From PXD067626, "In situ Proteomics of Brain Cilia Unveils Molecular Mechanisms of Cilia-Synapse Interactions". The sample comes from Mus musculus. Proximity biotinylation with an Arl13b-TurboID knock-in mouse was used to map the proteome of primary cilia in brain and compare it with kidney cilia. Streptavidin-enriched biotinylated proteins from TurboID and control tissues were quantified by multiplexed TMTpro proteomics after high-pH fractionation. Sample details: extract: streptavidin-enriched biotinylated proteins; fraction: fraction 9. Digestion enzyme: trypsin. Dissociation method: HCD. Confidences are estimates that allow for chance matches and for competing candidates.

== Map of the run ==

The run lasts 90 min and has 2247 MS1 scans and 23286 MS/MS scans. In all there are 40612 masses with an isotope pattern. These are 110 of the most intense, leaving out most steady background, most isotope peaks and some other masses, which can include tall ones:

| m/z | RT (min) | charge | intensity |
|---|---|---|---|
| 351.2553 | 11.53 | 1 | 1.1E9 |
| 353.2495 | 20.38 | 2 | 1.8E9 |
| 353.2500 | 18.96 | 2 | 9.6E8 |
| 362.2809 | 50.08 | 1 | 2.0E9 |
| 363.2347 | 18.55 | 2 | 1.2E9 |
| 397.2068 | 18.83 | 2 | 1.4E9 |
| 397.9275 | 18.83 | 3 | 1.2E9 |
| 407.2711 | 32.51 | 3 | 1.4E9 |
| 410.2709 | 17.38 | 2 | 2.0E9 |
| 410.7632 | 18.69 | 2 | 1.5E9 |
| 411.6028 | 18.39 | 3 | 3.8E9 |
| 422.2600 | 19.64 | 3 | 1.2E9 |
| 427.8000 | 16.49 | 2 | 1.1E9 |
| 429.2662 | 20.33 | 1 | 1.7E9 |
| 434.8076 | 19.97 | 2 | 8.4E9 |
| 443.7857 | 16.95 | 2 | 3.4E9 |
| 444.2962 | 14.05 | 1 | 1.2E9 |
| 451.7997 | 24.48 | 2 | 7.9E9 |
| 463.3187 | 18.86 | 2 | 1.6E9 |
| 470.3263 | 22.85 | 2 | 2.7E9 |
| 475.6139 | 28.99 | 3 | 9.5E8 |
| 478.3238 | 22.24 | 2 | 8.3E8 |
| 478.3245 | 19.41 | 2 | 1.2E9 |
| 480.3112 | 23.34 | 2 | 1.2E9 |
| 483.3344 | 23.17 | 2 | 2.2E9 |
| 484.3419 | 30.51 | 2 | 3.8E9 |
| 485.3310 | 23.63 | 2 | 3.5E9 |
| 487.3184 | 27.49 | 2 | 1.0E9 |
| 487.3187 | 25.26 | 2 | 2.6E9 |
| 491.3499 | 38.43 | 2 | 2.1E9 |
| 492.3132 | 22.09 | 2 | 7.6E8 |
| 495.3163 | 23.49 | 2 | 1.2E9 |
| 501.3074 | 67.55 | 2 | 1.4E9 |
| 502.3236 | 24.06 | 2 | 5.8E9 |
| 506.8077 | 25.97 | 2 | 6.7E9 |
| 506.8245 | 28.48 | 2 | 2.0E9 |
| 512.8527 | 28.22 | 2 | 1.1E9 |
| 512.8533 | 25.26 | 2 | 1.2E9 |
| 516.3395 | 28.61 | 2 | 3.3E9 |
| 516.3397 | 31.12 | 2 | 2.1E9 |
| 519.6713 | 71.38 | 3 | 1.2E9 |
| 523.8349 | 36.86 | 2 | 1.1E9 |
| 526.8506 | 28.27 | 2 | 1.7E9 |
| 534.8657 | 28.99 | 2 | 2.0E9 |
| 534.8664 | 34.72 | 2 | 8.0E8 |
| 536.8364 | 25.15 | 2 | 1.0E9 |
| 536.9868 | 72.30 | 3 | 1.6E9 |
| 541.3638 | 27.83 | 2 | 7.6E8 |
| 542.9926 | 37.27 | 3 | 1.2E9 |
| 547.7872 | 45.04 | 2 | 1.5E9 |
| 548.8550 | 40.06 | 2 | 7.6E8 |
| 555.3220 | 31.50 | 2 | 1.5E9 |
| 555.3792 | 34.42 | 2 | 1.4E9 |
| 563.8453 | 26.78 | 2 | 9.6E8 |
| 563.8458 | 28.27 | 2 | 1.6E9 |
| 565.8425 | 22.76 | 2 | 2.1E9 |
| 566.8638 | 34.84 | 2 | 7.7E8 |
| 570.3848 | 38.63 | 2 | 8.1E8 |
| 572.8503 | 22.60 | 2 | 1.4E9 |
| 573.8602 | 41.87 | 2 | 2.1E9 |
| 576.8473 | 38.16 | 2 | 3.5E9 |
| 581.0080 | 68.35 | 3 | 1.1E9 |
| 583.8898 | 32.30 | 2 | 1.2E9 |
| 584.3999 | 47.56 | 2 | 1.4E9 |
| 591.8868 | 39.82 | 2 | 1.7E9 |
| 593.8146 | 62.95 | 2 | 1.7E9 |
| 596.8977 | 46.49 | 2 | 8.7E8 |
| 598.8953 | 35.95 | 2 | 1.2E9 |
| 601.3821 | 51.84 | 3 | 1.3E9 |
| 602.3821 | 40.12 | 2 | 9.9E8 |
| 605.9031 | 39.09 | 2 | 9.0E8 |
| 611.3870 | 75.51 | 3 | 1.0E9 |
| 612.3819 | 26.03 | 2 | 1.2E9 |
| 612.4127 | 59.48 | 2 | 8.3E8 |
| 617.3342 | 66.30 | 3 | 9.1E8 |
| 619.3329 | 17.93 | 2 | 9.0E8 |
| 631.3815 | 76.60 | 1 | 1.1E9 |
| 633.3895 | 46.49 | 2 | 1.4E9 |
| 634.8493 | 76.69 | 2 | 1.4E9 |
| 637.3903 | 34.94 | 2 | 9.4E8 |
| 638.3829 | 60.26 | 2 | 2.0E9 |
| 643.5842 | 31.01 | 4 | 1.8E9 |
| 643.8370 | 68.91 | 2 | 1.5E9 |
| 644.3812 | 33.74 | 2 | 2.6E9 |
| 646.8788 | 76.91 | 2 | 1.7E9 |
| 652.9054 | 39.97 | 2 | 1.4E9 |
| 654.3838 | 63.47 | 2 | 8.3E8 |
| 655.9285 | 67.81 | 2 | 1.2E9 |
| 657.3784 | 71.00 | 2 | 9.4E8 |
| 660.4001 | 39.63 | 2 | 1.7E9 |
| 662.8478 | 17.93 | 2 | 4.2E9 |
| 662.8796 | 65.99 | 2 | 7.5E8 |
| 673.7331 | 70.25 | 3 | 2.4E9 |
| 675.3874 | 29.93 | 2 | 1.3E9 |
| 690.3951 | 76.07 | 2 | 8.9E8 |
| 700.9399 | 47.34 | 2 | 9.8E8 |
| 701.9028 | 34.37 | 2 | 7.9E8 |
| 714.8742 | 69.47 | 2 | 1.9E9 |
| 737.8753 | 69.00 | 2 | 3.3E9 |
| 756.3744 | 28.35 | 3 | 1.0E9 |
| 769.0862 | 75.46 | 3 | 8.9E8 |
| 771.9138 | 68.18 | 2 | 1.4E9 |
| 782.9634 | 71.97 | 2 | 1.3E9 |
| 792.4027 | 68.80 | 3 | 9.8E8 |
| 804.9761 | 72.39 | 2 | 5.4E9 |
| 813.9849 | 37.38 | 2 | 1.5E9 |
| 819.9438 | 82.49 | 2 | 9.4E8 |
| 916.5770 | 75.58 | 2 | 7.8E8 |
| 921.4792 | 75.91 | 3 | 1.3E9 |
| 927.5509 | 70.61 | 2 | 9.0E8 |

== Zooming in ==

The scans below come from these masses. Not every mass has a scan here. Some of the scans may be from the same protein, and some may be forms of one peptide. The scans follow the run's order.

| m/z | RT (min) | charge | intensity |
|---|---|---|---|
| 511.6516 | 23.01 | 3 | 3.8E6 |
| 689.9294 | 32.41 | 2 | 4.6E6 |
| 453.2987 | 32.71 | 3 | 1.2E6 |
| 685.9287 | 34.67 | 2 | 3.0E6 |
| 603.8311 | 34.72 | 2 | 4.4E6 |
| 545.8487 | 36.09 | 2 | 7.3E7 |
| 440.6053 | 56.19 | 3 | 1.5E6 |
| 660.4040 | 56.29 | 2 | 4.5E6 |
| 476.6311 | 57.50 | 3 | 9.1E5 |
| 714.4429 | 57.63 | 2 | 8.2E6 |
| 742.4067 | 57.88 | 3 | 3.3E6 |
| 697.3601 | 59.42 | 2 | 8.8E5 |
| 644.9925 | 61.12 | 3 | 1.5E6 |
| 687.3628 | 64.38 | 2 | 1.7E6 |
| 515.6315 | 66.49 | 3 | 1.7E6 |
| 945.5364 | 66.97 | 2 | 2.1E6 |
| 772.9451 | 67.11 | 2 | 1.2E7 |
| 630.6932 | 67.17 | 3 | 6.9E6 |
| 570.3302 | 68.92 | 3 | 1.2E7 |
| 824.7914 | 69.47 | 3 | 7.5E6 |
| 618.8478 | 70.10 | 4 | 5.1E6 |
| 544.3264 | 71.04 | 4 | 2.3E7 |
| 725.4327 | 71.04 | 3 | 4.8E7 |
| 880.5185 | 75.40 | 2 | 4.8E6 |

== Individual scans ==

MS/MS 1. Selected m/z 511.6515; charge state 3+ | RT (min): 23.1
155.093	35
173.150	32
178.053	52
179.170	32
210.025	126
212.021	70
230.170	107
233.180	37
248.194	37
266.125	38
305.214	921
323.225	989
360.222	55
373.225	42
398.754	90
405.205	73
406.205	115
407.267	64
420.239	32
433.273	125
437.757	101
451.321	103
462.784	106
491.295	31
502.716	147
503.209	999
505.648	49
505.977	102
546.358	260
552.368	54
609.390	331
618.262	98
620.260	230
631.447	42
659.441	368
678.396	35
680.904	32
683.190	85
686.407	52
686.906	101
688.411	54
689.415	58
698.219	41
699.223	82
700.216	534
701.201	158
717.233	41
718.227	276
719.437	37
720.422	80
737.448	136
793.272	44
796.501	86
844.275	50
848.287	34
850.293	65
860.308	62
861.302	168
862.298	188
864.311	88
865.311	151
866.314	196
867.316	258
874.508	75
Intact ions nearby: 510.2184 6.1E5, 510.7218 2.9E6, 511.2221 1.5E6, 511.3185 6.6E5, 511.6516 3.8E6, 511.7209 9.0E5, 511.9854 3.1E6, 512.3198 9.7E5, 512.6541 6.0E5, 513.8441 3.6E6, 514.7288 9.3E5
First choice: [+304.2071]-QLIHQGTK[+304.2071]
Est. probability: 99%
Runners-up: none found
Assignments:
305.214 → intact tag
360.222 → y4-H2O^2
398.754 → b4^2
433.273 → b1
437.757 → y5^2
451.321 → y1
462.784 → b5^2
491.295 → b6^2
505.648 → precursor-H2O^3
505.977 → precursor-NH3^3
546.358 → b2
552.368 → y2
609.390 → y3
631.447 → a3
659.441 → b3
719.437 → y4-H2O
720.422 → y4-NH3
737.448 → y4
796.501 → b4
874.508 → y5

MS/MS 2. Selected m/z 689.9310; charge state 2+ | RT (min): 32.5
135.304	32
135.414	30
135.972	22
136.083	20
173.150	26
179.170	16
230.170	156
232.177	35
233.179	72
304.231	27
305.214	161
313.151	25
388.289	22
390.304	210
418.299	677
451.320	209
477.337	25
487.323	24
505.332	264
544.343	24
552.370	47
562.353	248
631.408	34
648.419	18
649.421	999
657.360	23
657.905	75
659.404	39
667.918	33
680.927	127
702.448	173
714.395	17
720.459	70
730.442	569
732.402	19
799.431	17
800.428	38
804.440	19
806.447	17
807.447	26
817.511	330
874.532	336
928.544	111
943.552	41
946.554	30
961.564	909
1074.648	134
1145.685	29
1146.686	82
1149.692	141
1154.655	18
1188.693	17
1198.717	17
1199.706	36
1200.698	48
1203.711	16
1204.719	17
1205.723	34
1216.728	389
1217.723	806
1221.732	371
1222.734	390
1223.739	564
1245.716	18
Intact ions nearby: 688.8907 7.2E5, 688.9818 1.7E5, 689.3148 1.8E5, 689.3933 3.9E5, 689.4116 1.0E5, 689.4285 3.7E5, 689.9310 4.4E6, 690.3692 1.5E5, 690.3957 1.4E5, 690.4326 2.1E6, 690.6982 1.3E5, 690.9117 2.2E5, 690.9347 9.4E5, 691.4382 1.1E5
First choice: unassigned

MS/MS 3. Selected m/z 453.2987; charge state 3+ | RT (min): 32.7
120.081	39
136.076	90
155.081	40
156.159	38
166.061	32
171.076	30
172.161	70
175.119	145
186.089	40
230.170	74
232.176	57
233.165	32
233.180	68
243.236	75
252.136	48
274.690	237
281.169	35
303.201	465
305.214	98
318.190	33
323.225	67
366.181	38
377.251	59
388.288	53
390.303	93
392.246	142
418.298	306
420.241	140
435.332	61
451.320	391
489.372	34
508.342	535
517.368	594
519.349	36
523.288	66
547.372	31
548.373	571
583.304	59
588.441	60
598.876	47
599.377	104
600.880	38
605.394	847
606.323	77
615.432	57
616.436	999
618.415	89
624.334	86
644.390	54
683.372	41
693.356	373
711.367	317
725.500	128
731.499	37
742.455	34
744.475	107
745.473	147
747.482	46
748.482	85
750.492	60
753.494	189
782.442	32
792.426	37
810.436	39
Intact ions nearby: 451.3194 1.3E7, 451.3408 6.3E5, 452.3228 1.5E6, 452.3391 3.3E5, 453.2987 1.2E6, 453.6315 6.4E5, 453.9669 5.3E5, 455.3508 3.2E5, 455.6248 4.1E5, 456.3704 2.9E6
First choice: [+304.2071]-IVVHPGK[+304.2071]
Est. probability: 99%
Runners-up: none found
Assignments:
155.081 → int. PG
303.201 → y3^2
305.214 → intact tag
377.251 → b4^2
390.303 → a1
418.298 → b1
451.320 → y1
489.372 → a2
508.342 → y2
517.368 → b2
588.441 → a3
605.394 → y3
616.436 → b3
725.500 → a4
742.455 → y4
753.494 → b4

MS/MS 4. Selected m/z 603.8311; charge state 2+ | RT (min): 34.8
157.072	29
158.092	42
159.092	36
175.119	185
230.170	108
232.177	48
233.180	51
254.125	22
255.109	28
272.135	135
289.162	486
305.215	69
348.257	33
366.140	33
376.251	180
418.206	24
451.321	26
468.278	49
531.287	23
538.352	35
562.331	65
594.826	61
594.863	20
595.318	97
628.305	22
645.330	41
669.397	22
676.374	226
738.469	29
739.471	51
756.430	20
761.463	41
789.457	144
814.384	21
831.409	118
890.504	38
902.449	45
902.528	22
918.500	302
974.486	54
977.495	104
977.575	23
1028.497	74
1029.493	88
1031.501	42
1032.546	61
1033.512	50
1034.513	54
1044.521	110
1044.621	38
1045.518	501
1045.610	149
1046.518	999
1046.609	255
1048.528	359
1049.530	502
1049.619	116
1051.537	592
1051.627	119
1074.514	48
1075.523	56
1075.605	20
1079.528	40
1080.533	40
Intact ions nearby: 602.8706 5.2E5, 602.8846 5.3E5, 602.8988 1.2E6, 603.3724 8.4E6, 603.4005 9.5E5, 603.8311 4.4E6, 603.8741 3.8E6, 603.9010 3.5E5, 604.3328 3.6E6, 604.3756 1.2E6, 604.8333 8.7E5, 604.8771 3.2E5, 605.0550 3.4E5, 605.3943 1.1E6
First choice: [+304.2071]-AWNLENR
Est. probability: 99%
Runners-up: none found
Assignments:
158.092 → y1-NH3
159.092 → imm W
175.119 → y1
272.135 → y2-NH3
289.162 → y2
305.215 → intact tag
348.257 → a1
376.251 → b1
418.206 → y3
531.287 → y4
562.331 → b2
594.826 → precursor-H2O^2
595.318 → precursor-NH3^2
628.305 → y5-NH3
645.330 → y5
676.374 → b3
761.463 → a4
789.457 → b4
814.384 → y6-NH3
831.409 → y6
890.504 → a5
918.500 → b5
1032.546 → b6

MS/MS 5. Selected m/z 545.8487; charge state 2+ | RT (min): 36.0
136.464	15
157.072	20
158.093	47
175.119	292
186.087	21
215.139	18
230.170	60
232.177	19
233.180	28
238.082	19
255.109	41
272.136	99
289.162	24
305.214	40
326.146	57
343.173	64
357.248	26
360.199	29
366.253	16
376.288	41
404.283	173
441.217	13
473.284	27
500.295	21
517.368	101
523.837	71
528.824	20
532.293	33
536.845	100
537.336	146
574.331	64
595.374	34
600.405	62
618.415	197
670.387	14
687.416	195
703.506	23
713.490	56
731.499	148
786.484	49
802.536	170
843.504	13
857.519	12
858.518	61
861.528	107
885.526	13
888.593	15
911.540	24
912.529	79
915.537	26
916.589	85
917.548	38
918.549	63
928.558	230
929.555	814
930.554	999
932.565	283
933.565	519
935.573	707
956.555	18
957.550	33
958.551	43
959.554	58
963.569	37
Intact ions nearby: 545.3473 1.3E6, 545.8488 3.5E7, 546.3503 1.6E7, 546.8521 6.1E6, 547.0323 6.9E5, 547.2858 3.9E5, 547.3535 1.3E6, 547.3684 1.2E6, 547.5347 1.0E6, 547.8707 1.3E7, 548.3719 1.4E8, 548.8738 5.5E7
First choice: [+304.2071]-VITIANR
Est. probability: 99%
Runners-up: none found
Assignments:
158.093 → y1-NH3
175.119 → y1
272.136 → y2-NH3
289.162 → y2
305.214 → intact tag
343.173 → y3-NH3
360.199 → y3
376.288 → a1
404.283 → b1
473.284 → y4
517.368 → b2
536.845 → precursor-H2O^2
537.336 → precursor-NH3^2
574.331 → y5
600.405 → b3-H2O
618.415 → b3
670.387 → y6-NH3
687.416 → y6
703.506 → a4
713.490 → b4-H2O
731.499 → b4
802.536 → b5

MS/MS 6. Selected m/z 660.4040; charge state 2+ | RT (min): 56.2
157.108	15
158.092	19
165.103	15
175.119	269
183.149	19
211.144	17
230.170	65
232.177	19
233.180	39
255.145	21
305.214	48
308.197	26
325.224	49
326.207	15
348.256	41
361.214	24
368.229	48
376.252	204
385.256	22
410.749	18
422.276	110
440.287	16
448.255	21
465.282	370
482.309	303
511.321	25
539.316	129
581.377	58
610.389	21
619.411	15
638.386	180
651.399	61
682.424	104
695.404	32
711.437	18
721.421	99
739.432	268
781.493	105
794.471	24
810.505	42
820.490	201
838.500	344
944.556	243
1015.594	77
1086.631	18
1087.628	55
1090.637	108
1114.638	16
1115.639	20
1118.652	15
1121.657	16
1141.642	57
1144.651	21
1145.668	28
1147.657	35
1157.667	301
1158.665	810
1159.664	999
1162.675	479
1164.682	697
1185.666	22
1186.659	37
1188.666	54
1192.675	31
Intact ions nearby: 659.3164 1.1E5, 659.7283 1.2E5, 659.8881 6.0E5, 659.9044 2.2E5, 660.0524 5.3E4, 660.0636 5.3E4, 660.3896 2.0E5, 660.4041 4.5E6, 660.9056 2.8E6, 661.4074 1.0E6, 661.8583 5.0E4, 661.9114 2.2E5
First choice: [+304.2071]-AYVTVPPLR
Est. probability: 99%
Runners-up: none found
Assignments:
157.108 → y1-H2O
158.092 → y1-NH3
175.119 → y1
183.149 → int. PL-CO
211.144 → int. PL
305.214 → intact tag
308.197 → int. PPL
348.256 → a1
368.229 → y3-NH3
376.252 → b1
385.256 → y3
465.282 → y4-NH3
482.309 → y4
511.321 → a2
539.316 → b2
581.377 → y5
610.389 → a3
638.386 → b3
651.399 → precursor-H2O^2
682.424 → y6
711.437 → a4
721.421 → b4-H2O
739.432 → b4
781.493 → y7
810.505 → a5
820.490 → b5-H2O
838.500 → b5
944.556 → y8

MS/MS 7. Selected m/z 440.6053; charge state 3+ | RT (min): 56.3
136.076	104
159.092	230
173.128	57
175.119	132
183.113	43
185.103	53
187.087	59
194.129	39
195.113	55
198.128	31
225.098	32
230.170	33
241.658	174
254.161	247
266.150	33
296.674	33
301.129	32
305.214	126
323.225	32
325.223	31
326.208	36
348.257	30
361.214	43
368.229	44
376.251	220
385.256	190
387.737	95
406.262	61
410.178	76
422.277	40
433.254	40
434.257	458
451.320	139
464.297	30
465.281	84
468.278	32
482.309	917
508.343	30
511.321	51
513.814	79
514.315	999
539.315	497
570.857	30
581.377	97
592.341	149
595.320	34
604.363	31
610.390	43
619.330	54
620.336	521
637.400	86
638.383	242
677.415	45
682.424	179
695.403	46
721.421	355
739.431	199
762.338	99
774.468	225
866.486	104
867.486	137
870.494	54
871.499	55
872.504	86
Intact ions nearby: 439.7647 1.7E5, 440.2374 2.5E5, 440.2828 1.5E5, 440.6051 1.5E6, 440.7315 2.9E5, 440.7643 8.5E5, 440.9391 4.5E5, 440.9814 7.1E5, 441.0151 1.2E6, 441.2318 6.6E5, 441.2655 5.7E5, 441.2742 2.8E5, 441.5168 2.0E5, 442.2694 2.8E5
The same neutral mass as scan 6, at another charge and at about the same time. Recurring here: that scan's b2, b3, b4, y1, y3, y4, y5 and y6.
First choice: [+304.2071]-AYVTVPPLR
Est. probability: 99%
Runners-up: none found
Assignments:
136.076 → imm Y
175.119 → y1
195.113 → int. PP
241.658 → y4^2
305.214 → intact tag
348.257 → a1
368.229 → y3-NH3
376.251 → b1
385.256 → y3
464.297 → y4-H2O
465.281 → y4-NH3
482.309 → y4
511.321 → a2
539.315 → b2
581.377 → y5
610.390 → a3
638.383 → b3
682.424 → y6
721.421 → b4-H2O
739.431 → b4

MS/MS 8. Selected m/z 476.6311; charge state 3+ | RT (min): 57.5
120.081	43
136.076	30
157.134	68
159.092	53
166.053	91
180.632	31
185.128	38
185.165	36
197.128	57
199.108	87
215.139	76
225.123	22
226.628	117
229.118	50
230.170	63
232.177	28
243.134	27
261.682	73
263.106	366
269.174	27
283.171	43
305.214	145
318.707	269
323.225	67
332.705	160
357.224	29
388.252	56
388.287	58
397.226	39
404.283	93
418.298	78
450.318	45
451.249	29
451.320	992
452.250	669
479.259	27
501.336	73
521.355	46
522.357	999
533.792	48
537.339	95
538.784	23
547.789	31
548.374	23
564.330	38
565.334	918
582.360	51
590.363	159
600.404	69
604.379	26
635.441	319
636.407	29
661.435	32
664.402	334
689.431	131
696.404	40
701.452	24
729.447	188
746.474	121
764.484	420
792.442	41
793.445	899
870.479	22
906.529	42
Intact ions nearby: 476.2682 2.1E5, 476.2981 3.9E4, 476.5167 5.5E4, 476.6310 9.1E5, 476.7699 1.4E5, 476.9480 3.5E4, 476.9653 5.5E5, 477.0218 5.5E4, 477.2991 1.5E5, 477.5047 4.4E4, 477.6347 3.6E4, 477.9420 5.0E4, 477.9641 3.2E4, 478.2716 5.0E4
First choice: [+304.2071]-M[+15.9949]LVELAK[+304.2071]
Est. probability: 99%
Runners-up: none found
Assignments:
157.134 → int. LA-CO
185.128 → int. LA
215.139 → int. EL-CO
225.123 → int. EL-H2O
229.118 → int. VE
243.134 → int. EL
261.682 → y2^2
305.214 → intact tag
451.320 → y1
452.250 → b1
501.336 → b2-CH4SO
522.357 → y2
537.339 → a2
565.334 → b2
600.404 → b3-CH4SO
635.441 → y3
636.407 → a3
664.402 → b3
729.447 → b4-CH4SO
746.474 → y4-H2O
764.484 → y4
793.445 → b4
906.529 → b5

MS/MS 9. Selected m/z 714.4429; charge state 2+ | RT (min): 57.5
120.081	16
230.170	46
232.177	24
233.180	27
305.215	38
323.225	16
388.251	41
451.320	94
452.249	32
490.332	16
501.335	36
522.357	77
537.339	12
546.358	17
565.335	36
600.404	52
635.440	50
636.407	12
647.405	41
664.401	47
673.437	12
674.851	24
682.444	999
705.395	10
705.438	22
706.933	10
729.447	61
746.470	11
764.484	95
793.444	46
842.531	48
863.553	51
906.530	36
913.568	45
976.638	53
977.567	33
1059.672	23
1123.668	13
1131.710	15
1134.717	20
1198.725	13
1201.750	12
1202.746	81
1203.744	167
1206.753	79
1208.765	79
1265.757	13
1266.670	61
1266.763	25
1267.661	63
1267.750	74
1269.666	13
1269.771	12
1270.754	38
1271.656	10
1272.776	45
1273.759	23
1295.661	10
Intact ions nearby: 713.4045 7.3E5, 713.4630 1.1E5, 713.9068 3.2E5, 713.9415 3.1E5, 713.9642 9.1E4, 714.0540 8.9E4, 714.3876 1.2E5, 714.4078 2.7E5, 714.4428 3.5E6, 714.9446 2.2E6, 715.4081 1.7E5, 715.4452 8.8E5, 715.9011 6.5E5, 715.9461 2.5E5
The same neutral mass as scan 8, at another charge and at about the same time. The peaks in common include that scan's b2, b3, b4, b5, y1, y2, y3 and y4.
First choice: [+304.2071]-M[+15.9949]LVELAK[+304.2071]
Est. probability: 99%
Runners-up: none found
Assignments:
305.215 → intact tag
451.320 → y1
452.249 → b1
501.335 → b2-CH4SO
522.357 → y2
537.339 → a2
565.335 → b2
600.404 → b3-CH4SO
635.440 → y3
636.407 → a3
664.401 → b3
682.444 → precursor-CH4SO^2
705.438 → precursor-H2O^2
729.447 → b4-CH4SO
746.470 → y4-H2O
764.484 → y4
793.444 → b4
842.531 → b5-CH4SO
863.553 → y5
906.530 → b5
913.568 → b6-CH4SO
976.638 → y6
977.567 → b6

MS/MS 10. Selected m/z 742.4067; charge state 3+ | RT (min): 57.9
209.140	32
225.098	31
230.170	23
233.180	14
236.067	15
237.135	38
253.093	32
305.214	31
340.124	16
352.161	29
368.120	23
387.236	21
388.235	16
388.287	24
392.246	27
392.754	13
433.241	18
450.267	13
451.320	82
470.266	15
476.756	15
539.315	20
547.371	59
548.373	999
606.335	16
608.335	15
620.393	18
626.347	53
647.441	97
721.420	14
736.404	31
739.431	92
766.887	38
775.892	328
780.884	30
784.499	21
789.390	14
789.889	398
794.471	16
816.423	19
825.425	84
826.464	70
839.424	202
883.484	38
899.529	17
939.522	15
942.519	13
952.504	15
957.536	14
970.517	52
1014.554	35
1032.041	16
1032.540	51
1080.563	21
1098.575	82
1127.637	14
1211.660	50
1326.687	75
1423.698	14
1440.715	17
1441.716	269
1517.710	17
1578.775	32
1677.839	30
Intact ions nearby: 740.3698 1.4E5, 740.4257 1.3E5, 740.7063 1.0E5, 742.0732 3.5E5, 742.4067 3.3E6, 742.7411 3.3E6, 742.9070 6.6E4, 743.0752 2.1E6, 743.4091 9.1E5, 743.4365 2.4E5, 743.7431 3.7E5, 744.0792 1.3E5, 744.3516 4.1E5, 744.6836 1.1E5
First choice: [+304.2071]-SFSLSGSQIDDHVPK[+304.2071]
Est. probability: 99%
Runners-up: none found
Assignments:
209.140 → int. HV-CO
225.098 → int. DH-CO
237.135 → int. HV
253.093 → int. DH
305.214 → intact tag
352.161 → int. DHV
368.120 → int. DDH
392.246 → b1
392.754 → y4^2
450.267 → y5^2
451.320 → y1
539.315 → b2
548.373 → y2
608.335 → b3-H2O
626.347 → b3
647.441 → y3
721.420 → b4-H2O
736.404 → precursor-H2O^3
739.431 → b4
780.884 → b12-H2O^2
784.499 → y4
789.889 → b12^2
826.464 → b5
839.424 → b13^2
883.484 → b6
899.529 → y5
942.519 → a7
952.504 → b7-H2O
970.517 → b7
1014.554 → y6
1080.563 → b8-H2O
1098.575 → b8
1127.637 → y7
1211.660 → b9
1326.687 → b10
1423.698 → b11-H2O
1441.716 → b11
1578.775 → b12
1677.839 → b13

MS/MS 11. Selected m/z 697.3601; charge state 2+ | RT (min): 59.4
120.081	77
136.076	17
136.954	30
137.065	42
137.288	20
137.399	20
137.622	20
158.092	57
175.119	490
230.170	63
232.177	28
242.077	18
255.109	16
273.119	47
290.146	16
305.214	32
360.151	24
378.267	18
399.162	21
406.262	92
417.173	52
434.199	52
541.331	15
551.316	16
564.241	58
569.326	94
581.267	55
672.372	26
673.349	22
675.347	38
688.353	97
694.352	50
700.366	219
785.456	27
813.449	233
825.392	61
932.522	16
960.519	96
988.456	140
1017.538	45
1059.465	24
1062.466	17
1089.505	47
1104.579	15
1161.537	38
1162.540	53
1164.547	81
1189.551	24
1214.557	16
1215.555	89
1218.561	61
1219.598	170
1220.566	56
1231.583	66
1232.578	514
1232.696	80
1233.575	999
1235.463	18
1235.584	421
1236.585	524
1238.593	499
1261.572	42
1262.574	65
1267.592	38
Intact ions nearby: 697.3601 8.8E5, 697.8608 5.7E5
First choice: [+304.2071]-TYMLFGSDR
Est. probability: 99%
Runners-up: none found
Assignments:
120.081 → imm F
136.076 → imm Y
158.092 → y1-NH3
175.119 → y1
273.119 → y2-NH3
290.146 → y2
305.214 → intact tag
360.151 → y3-NH3
378.267 → a1
406.262 → b1
417.173 → y4-NH3
434.199 → y4
541.331 → a2
551.316 → b2-H2O
564.241 → y5-NH3
569.326 → b2
581.267 → y5
672.372 → a3
688.353 → precursor-H2O^2
694.352 → y6
700.366 → b3
785.456 → a4
813.449 → b4
825.392 → y7
932.522 → a5
960.519 → b5
988.456 → y8
1017.538 → b6
1104.579 → b7
1219.598 → b8

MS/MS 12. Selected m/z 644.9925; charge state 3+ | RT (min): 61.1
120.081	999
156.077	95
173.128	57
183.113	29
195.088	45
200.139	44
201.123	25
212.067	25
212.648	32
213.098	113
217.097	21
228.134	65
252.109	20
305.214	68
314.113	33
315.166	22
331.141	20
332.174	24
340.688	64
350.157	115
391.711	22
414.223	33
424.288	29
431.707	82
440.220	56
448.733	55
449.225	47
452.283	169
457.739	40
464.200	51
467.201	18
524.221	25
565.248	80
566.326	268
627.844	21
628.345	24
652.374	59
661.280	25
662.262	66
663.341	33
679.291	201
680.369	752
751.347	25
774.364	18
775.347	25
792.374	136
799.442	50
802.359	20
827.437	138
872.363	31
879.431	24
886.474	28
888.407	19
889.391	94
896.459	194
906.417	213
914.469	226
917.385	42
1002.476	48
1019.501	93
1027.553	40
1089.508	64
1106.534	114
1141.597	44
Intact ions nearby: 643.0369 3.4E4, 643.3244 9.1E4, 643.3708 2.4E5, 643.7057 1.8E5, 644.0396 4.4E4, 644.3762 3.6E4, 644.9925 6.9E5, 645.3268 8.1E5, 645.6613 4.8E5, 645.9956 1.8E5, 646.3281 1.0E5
First choice: [+304.2071]-FNNFSLNLNTNHGH
Est. probability: 99%
Runners-up: none found
Assignments:
120.081 → imm F
156.077 → y1
173.128 → int. SL-CO
183.113 → int. SL-H2O
195.088 → y2-H2O
200.139 → int. LN-CO
201.123 → int. SL
213.098 → y2
228.134 → int. LN
252.109 → int. NH
305.214 → intact tag
315.166 → int. SLN
331.141 → y6-H2O^2
350.157 → y3
424.288 → a1
452.283 → b1
464.200 → y4
467.201 → int. NTNH
565.248 → y5
566.326 → b2
652.374 → a3
661.280 → y6-H2O
662.262 → y6-NH3
663.341 → b3-NH3
679.291 → y6
680.369 → b3
774.364 → y7-H2O
775.347 → y7-NH3
792.374 → y7
799.442 → a4
827.437 → b4
886.474 → a5
888.407 → y8-H2O
889.391 → y8-NH3
896.459 → b5-H2O
906.417 → y8
914.469 → b5
1002.476 → y9-NH3
1019.501 → y9
1027.553 → b6
1089.508 → y10-NH3
1106.534 → y10
1141.597 → b7

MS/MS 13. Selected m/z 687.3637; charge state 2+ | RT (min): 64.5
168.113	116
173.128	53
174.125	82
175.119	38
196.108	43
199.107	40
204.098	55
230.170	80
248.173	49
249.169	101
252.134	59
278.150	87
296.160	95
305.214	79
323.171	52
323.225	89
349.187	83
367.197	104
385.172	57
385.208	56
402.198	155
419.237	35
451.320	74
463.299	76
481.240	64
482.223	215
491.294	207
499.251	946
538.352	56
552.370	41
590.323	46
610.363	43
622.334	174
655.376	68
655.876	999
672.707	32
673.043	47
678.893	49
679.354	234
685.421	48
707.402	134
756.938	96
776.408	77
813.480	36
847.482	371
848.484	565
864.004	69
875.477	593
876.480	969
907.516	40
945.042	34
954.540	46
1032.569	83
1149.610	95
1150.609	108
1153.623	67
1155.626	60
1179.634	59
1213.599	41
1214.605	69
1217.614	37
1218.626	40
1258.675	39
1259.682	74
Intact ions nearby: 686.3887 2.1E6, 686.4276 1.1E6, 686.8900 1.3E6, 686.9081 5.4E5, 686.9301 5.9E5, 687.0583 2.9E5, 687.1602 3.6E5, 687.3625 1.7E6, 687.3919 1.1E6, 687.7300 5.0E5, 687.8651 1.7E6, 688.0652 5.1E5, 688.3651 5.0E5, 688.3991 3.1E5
First choice: [+304.2071]-WMGPVPPTAN
Est. probability: 99%
Runners-up: none found
Assignments:
204.098 → y2
278.150 → int. PPT-H2O
296.160 → int. PPT
305.214 → intact tag
367.197 → int. PPTA
385.172 → y4-NH3
402.198 → y4
463.299 → a1
481.240 → y5-H2O
482.223 → y5-NH3
491.294 → b1
499.251 → y5
622.334 → b2
679.354 → b3
776.408 → b4
847.482 → a5
875.477 → b5

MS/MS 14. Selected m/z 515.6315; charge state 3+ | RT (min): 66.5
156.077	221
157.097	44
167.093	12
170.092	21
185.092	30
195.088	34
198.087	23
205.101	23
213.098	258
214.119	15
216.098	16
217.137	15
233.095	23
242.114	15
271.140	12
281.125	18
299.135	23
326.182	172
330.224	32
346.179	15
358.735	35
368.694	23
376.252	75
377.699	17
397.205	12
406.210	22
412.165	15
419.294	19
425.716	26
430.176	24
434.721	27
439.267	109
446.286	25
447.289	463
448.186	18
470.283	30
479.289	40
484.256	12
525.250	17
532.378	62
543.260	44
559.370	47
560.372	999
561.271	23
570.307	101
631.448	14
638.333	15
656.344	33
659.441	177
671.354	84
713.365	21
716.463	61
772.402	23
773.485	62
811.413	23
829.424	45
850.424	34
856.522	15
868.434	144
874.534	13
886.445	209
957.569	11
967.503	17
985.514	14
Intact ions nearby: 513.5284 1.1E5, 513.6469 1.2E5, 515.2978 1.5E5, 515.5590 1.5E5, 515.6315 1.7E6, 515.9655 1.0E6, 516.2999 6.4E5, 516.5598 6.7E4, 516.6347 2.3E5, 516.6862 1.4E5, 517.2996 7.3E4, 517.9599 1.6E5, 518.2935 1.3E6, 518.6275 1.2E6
First choice: [+304.2071]-AALVGGTTMIIGH
Est. probability: 99%
Runners-up: none found
Assignments:
156.077 → y1
157.097 → int. VG
195.088 → y2-H2O
198.087 → int. GGT-H2O
205.101 → int. TM-CO
213.098 → y2
214.119 → int. VGG
216.098 → int. GGT
233.095 → int. TM
326.182 → y3
346.179 → int. TMI
376.252 → b1
377.699 → y7-H2O^2
406.210 → y8-H2O^2
419.294 → a2
434.721 → y9-H2O^2
439.267 → y4
447.289 → b2
484.256 → y10-H2O^2
532.378 → a3
560.372 → b3
570.307 → y5
631.448 → a4
659.441 → b4
671.354 → y6
716.463 → b5
772.402 → y7
773.485 → b6
811.413 → y8-H2O
829.424 → y8
856.522 → b7-H2O
868.434 → y9-H2O
874.534 → b7
886.445 → y9
957.569 → b8-H2O
967.503 → y10-H2O
985.514 → y10

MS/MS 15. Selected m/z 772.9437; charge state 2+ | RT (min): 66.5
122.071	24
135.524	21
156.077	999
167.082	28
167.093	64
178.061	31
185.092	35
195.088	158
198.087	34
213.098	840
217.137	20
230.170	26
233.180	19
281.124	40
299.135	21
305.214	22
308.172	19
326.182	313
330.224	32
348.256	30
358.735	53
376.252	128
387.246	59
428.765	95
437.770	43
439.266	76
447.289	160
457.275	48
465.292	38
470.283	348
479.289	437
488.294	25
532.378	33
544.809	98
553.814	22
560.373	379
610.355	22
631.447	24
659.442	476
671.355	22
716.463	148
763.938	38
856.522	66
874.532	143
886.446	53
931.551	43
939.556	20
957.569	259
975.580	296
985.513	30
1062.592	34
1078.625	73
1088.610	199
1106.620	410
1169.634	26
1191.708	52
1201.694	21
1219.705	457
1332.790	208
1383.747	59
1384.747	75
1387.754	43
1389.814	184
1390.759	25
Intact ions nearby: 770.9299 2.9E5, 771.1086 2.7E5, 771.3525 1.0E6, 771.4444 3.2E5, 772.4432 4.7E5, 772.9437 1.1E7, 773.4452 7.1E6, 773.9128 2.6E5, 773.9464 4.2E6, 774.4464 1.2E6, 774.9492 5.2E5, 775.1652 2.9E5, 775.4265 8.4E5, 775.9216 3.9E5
The same neutral mass as scan 14, in a different charge state and at about the same time. Recurring here: that scan's b7, y1, y2, y3, y4, y6, y9 and y10.
First choice: [+304.2071]-AALVGGTTMIIGH
Est. probability: 99%
Runners-up: none found
Assignments:
156.077 → y1
195.088 → y2-H2O
213.098 → y2
305.214 → intact tag
308.172 → y3-H2O
326.182 → y3
348.256 → a1
376.252 → b1
439.266 → y4
447.289 → b2
532.378 → a3
560.373 → b3
631.447 → a4
659.442 → b4
671.355 → y6
716.463 → b5
763.938 → precursor-H2O^2
856.522 → b7-H2O
874.532 → b7
886.446 → y9
957.569 → b8-H2O
975.580 → b8
985.513 → y10
1078.625 → a9
1088.610 → b9-H2O
1106.620 → b9
1169.634 → y12
1191.708 → a10
1201.694 → b10-H2O
1219.705 → b10
1332.790 → b11
1389.814 → b12

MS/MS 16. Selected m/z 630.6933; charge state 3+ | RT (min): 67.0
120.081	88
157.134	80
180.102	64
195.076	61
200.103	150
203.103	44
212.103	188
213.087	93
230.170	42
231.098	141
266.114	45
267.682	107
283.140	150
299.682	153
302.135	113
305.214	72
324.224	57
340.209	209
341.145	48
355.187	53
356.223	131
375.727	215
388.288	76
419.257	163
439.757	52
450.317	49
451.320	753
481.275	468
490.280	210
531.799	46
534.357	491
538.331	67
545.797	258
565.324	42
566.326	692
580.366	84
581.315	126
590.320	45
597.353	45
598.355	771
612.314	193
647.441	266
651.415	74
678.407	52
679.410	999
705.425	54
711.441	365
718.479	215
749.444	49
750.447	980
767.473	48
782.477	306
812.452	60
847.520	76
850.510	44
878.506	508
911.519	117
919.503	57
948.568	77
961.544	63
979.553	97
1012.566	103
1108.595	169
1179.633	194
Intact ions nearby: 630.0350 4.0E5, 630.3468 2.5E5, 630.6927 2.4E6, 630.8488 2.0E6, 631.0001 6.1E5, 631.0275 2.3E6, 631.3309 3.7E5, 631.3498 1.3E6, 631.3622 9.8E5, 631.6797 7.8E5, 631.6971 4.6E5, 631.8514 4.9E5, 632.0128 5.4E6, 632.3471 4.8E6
First choice: [+304.2071]-NFLAQTEALM[+15.9949]K[+304.2071]
Est. probability: 99%
Runners-up: none found
Assignments:
120.081 → imm F
200.103 → int. AQ
203.103 → int. TE-CO
213.087 → int. TE-H2O
231.098 → int. TE
267.682 → y2-CH4SO^2
299.682 → y2^2
302.135 → int. TEA
305.214 → intact tag
324.224 → y3-CH4SO^2
356.223 → y3^2
419.257 → b1
451.320 → y1
534.357 → y2-CH4SO
538.331 → a2
566.326 → b2
598.355 → y2
647.441 → y3-CH4SO
651.415 → a3
679.410 → b3
711.441 → y3
718.479 → y4-CH4SO
750.447 → b4
782.477 → y4
847.520 → y5-CH4SO
850.510 → a5
878.506 → b5
911.519 → y5
948.568 → y6-CH4SO
961.544 → b6-H2O
979.553 → b6
1012.566 → y6
1108.595 → b7
1179.633 → b8

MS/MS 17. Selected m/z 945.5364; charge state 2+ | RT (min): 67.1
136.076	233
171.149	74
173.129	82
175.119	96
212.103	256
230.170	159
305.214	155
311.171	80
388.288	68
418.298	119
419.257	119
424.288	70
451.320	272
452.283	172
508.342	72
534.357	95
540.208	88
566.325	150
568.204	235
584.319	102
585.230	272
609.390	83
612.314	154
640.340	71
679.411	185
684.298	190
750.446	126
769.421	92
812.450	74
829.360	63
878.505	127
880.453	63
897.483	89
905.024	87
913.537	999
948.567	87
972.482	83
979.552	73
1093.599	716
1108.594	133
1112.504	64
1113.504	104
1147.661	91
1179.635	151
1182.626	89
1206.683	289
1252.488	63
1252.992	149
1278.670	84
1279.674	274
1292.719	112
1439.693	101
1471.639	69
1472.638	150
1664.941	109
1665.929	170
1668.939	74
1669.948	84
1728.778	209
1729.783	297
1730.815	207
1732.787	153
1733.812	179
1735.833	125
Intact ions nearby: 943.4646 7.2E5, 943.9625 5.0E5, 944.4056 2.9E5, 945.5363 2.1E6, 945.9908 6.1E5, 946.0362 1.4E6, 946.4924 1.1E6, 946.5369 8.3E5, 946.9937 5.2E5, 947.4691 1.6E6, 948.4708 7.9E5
Same neutral mass as scan 16, in a different charge state and at about the same time. Shared peaks include that scan's b2, b3, b4, b5, b6, b7, b8 and y1.
First choice: [+304.2071]-NFLAQTEALM[+15.9949]K[+304.2071]
Est. probability: 90%
Runners-up: none found
Assignments:
305.214 → intact tag
419.257 → b1
451.320 → y1
534.357 → y2-CH4SO
566.325 → b2
679.411 → b3
750.446 → b4
878.505 → b5
913.537 → precursor-CH4SO^2
948.567 → y6-CH4SO
979.552 → b6
1108.594 → b7
1147.661 → y8-CH4SO
1179.635 → b8
1292.719 → b9

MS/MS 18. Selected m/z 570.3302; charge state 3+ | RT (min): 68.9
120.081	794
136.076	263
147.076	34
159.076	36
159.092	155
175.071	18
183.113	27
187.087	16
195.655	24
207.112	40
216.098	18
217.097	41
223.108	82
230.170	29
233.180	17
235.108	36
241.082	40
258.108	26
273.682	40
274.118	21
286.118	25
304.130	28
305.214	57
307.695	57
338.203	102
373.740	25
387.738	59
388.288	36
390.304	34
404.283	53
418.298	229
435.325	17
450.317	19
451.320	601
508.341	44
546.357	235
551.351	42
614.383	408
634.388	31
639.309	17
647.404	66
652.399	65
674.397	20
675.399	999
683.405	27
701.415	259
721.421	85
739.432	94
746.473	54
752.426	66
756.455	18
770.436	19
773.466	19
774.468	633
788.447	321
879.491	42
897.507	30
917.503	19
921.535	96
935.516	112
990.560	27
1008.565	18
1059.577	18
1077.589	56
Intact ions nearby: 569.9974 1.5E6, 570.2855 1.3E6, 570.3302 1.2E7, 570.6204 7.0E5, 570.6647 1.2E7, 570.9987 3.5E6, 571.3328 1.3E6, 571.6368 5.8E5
First choice: [+304.2071]-IQEVFSSYK[+304.2071]
Est. probability: 99%
Runners-up: none found
Assignments:
120.081 → imm F
136.076 → imm Y
147.076 → int. SS-CO
175.071 → int. SS
207.112 → int. FS-CO
217.097 → int. FS-H2O
235.108 → int. FS
258.108 → int. QE
305.214 → intact tag
307.695 → y2^2
390.304 → a1
418.298 → b1
451.320 → y1
546.357 → b2
614.383 → y2
647.404 → a3
675.399 → b3
683.405 → y3-H2O
701.415 → y3
746.473 → a4
756.455 → b4-H2O
770.436 → y4-H2O
774.468 → b4
788.447 → y4
917.503 → y5-H2O
921.535 → b5
935.516 → y5
990.560 → b6-H2O
1008.565 → b6
1077.589 → b7-H2O

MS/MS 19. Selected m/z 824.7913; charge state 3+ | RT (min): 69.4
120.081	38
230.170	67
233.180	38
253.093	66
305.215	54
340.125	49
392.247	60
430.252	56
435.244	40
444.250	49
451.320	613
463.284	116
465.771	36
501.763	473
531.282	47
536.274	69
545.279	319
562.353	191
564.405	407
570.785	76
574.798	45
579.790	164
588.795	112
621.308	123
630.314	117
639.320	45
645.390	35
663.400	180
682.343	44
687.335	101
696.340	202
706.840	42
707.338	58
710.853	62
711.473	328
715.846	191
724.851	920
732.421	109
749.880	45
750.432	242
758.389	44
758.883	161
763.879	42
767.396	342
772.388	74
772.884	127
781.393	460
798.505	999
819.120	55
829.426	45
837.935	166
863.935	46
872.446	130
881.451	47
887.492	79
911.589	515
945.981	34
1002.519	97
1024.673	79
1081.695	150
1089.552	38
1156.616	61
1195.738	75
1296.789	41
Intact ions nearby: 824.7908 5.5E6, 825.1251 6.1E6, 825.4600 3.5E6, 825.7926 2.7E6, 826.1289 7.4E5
First choice: [+304.2071]-SAVTSHDSSTNGLISFIK[+304.2071]
Est. probability: 99%
Runners-up: none found
Assignments:
120.081 → imm F
253.093 → int. HD
305.215 → intact tag
340.125 → int. SHD
392.247 → b1
435.244 → b6-H2O^2
444.250 → b6^2
451.320 → y1
463.284 → b2
501.763 → b7^2
536.274 → b8-H2O^2
545.279 → b8^2
562.353 → b3
564.405 → y2
579.790 → b9-H2O^2
588.795 → b9^2
630.314 → b10-H2O^2
639.320 → b10^2
645.390 → b4-H2O
663.400 → b4
687.335 → b11-H2O^2
696.340 → b11^2
711.473 → y3
715.846 → b12-H2O^2
724.851 → b12^2
732.421 → b5-H2O
750.432 → b5
772.388 → b13-H2O^2
772.884 → b13-NH3^2
781.393 → b13^2
798.505 → y4
819.120 → precursor-NH3^3
829.426 → b14-NH3^2
837.935 → b14^2
872.446 → b15-H2O^2
881.451 → b15^2
887.492 → b6
911.589 → y5
945.981 → b16-H2O^2
1002.519 → b7
1024.673 → y6
1081.695 → y7
1089.552 → b8
1195.738 → y8
1296.789 → y9

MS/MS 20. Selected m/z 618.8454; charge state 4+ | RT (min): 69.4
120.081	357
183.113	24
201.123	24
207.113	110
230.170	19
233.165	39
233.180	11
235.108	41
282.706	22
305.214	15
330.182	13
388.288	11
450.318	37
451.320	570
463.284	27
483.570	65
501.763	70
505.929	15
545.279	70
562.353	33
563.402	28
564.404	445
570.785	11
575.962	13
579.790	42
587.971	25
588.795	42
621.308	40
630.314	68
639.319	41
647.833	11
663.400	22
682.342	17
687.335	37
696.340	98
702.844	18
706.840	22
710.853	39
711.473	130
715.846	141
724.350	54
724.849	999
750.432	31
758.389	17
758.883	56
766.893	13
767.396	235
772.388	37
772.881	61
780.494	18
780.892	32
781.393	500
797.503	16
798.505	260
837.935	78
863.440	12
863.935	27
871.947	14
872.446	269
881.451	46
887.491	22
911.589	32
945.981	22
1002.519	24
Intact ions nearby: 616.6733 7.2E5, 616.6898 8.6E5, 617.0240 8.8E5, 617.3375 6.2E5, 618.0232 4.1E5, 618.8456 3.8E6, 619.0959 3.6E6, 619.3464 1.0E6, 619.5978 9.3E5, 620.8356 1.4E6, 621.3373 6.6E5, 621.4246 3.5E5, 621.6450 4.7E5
Same neutral mass as scan 19, in a different charge state and at about the same time. Recurring here: that scan's b13^2, b14^2, b15^2, y1, y2, y3, y4 and y5.
First choice: [+304.2071]-SAVTSHDSSTNGLISFIK[+304.2071]
Est. probability: 99%
Runners-up: none found
Assignments:
120.081 → imm F
183.113 → int. VT-H2O
201.123 → int. VT
207.113 → int. SF-CO
235.108 → int. SF
282.706 → y2^2
305.214 → intact tag
451.320 → y1
463.284 → b2
501.763 → b7^2
545.279 → b8^2
562.353 → b3
564.404 → y2
579.790 → b9-H2O^2
588.795 → b9^2
630.314 → b10-H2O^2
639.319 → b10^2
663.400 → b4
687.335 → b11-H2O^2
696.340 → b11^2
711.473 → y3
715.846 → b12-H2O^2
724.849 → b12^2
750.432 → b5
772.388 → b13-H2O^2
772.881 → b13-NH3^2
780.494 → y4-H2O
781.393 → b13^2
798.505 → y4
837.935 → b14^2
872.446 → b15-H2O^2
881.451 → b15^2
887.491 → b6
911.589 → y5
945.981 → b16-H2O^2
1002.519 → b7

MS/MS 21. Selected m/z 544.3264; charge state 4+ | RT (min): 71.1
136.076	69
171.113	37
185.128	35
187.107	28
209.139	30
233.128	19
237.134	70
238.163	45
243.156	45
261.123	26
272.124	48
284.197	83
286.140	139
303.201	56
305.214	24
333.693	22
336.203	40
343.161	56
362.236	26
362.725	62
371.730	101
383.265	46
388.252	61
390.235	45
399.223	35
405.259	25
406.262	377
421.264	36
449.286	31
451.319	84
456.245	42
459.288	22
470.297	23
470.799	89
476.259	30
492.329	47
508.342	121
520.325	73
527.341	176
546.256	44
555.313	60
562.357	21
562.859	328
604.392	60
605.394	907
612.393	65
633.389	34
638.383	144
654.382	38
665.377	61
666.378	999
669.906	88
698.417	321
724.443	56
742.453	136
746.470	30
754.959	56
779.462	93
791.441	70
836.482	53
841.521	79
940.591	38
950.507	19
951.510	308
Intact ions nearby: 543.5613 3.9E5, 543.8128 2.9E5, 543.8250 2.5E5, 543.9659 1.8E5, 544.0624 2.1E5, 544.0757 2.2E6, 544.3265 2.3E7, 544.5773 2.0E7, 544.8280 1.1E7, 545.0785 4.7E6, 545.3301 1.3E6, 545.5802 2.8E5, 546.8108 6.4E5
Compared with scan 3, this peptide measures about 816.40 Da heavier. Shared peaks include scan 3's y1, y2, y3, y3^2 and y4.
First choice: [+304.2071]-TPYLGDVAIVVHPGK[+304.2071]
Est. probability: 99%
Runners-up: none found
Assignments:
136.076 → imm Y
171.113 → int. LG
185.128 → int. AI
209.139 → int. VH-CO
233.128 → int. PY-CO
237.134 → int. VH
261.123 → int. PY
272.124 → int. GDV
284.197 → int. VAI
286.140 → int. LGD
303.201 → y3^2
305.214 → intact tag
336.203 → int. VVH
343.161 → int. GDVA
371.730 → y4^2
383.265 → int. VAIV
399.223 → int. DVAI
406.262 → b1
421.264 → y5^2
449.286 → int. IVVH
451.319 → y1
470.799 → y6^2
508.342 → y2
527.341 → y7^2
546.256 → int. PYLGD
562.859 → y8^2
605.394 → y3
612.393 → y9^2
638.383 → a3
666.378 → b3
669.906 → y10^2
698.417 → y11^2
724.443 → y4-H2O
742.453 → y4
754.959 → y12^2
779.462 → b4
836.482 → b5
841.521 → y5
940.591 → y6
951.510 → b6

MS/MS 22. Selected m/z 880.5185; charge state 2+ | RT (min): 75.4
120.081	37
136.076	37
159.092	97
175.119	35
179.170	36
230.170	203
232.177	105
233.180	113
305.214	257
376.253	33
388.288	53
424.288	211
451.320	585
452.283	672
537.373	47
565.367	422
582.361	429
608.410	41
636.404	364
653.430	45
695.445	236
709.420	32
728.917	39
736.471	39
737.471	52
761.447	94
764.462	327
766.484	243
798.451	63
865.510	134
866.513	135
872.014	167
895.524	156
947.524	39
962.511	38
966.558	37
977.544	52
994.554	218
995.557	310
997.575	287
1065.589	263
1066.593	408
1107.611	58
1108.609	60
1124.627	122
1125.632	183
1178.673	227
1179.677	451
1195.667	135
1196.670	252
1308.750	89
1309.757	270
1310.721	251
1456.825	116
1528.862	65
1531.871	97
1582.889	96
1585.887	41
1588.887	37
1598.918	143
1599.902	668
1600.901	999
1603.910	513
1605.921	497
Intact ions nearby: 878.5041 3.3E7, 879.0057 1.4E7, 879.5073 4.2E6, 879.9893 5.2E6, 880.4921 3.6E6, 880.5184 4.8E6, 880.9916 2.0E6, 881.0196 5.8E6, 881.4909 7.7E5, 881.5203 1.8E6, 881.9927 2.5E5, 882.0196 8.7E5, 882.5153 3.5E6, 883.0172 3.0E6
First choice: [+304.2071]-FLAQTEALMK[+304.2071]
Est. probability: 99%
Runners-up: none found
Assignments:
120.081 → imm F
305.214 → intact tag
424.288 → a1
451.320 → y1
452.283 → b1
537.373 → a2
565.367 → b2
582.361 → y2
608.410 → a3
636.404 → b3
695.445 → y3
736.471 → a4
764.462 → b4
766.484 → y4
865.510 → b5
866.513 → b5 isotope
895.524 → y5
966.558 → a6
994.554 → b6
1065.589 → b7
1107.611 → y7-NH3
1108.609 → y7-NH3 isotope
1124.627 → y7
1178.673 → b8
1195.667 → y8
1308.750 → y9

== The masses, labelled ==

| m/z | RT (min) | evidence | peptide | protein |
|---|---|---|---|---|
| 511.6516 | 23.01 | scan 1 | [+304.2071]-QLIHQGTK[+304.2071] | Gpi |
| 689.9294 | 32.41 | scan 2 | unassigned | - |
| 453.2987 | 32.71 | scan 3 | [+304.2071]-IVVHPGK[+304.2071] | Dpysl5 |
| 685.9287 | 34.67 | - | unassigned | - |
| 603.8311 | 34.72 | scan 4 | [+304.2071]-AWNLENR | Pgam1 |
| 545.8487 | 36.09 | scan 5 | [+304.2071]-VITIANR | Dpysl5 |
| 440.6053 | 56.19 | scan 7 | [+304.2071]-AYVTVPPLR | Dpysl5 |
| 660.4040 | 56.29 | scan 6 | [+304.2071]-AYVTVPPLR | Dpysl5 |
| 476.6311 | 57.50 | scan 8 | [+304.2071]-M[+15.9949]LVELAK[+304.2071] | Gpi |
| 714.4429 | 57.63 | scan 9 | [+304.2071]-M[+15.9949]LVELAK[+304.2071] | Gpi |
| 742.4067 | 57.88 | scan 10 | [+304.2071]-SFSLSGSQIDDHVPK[+304.2071] | Dpysl5 |
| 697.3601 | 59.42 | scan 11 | [+304.2071]-TYMLFGSDR | Gstk1 |
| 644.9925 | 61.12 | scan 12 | [+304.2071]-FNNFSLNLNTNHGH | Gpi |
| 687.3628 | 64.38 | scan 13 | [+304.2071]-WMGPVPPTAN | Gstk1 |
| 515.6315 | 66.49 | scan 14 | [+304.2071]-AALVGGTTMIIGH | Dpysl5 |
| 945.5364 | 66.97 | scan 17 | [+304.2071]-NFLAQTEALM[+15.9949]K[+304.2071] | Gpi |
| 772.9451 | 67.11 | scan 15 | [+304.2071]-AALVGGTTMIIGH | Dpysl5 |
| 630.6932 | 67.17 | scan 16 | [+304.2071]-NFLAQTEALM[+15.9949]K[+304.2071] | Gpi |
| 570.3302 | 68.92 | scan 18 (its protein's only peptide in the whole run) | [+304.2071]-IQEVFSSYK[+304.2071] | Fntb (rests on one peptide) |
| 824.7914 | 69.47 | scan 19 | [+304.2071]-SAVTSHDSSTNGLISFIK[+304.2071] | Gpi |
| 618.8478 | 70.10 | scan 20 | [+304.2071]-SAVTSHDSSTNGLISFIK[+304.2071] | Gpi |
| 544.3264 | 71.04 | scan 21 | [+304.2071]-TPYLGDVAIVVHPGK[+304.2071] | Dpysl5 |
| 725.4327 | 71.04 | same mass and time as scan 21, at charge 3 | [+304.2071]-TPYLGDVAIVVHPGK[+304.2071] | Dpysl5 |
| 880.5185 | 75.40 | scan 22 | [+304.2071]-FLAQTEALMK[+304.2071] | Gpi |

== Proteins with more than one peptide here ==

- Scans 1, 8, 9, 12, 16, 17, 19, 20 and 22: 6 peptides of Glucose-6-phosphate isomerase (Gpi, P06745). These scans cover residues 37-50, 67-73, 393-400, 428-438 and 533-550 of its 558 residues.
- Scans 3, 5, 6, 7, 10, 14, 15 and 21: 6 peptides of Dihydropyrimidinase-related protein 5 (Dpysl5, Q9EQF6). These scans cover residues 88-100, 232-238, 293-301, 490-504 and 532-546 of its 564 residues.
- Scans 11 and 13: 2 peptides of Glutathione S-transferase kappa 1 (Gstk1, Q9DCM2). These scans cover residues 194-202 and 214-223 of its 226 residues.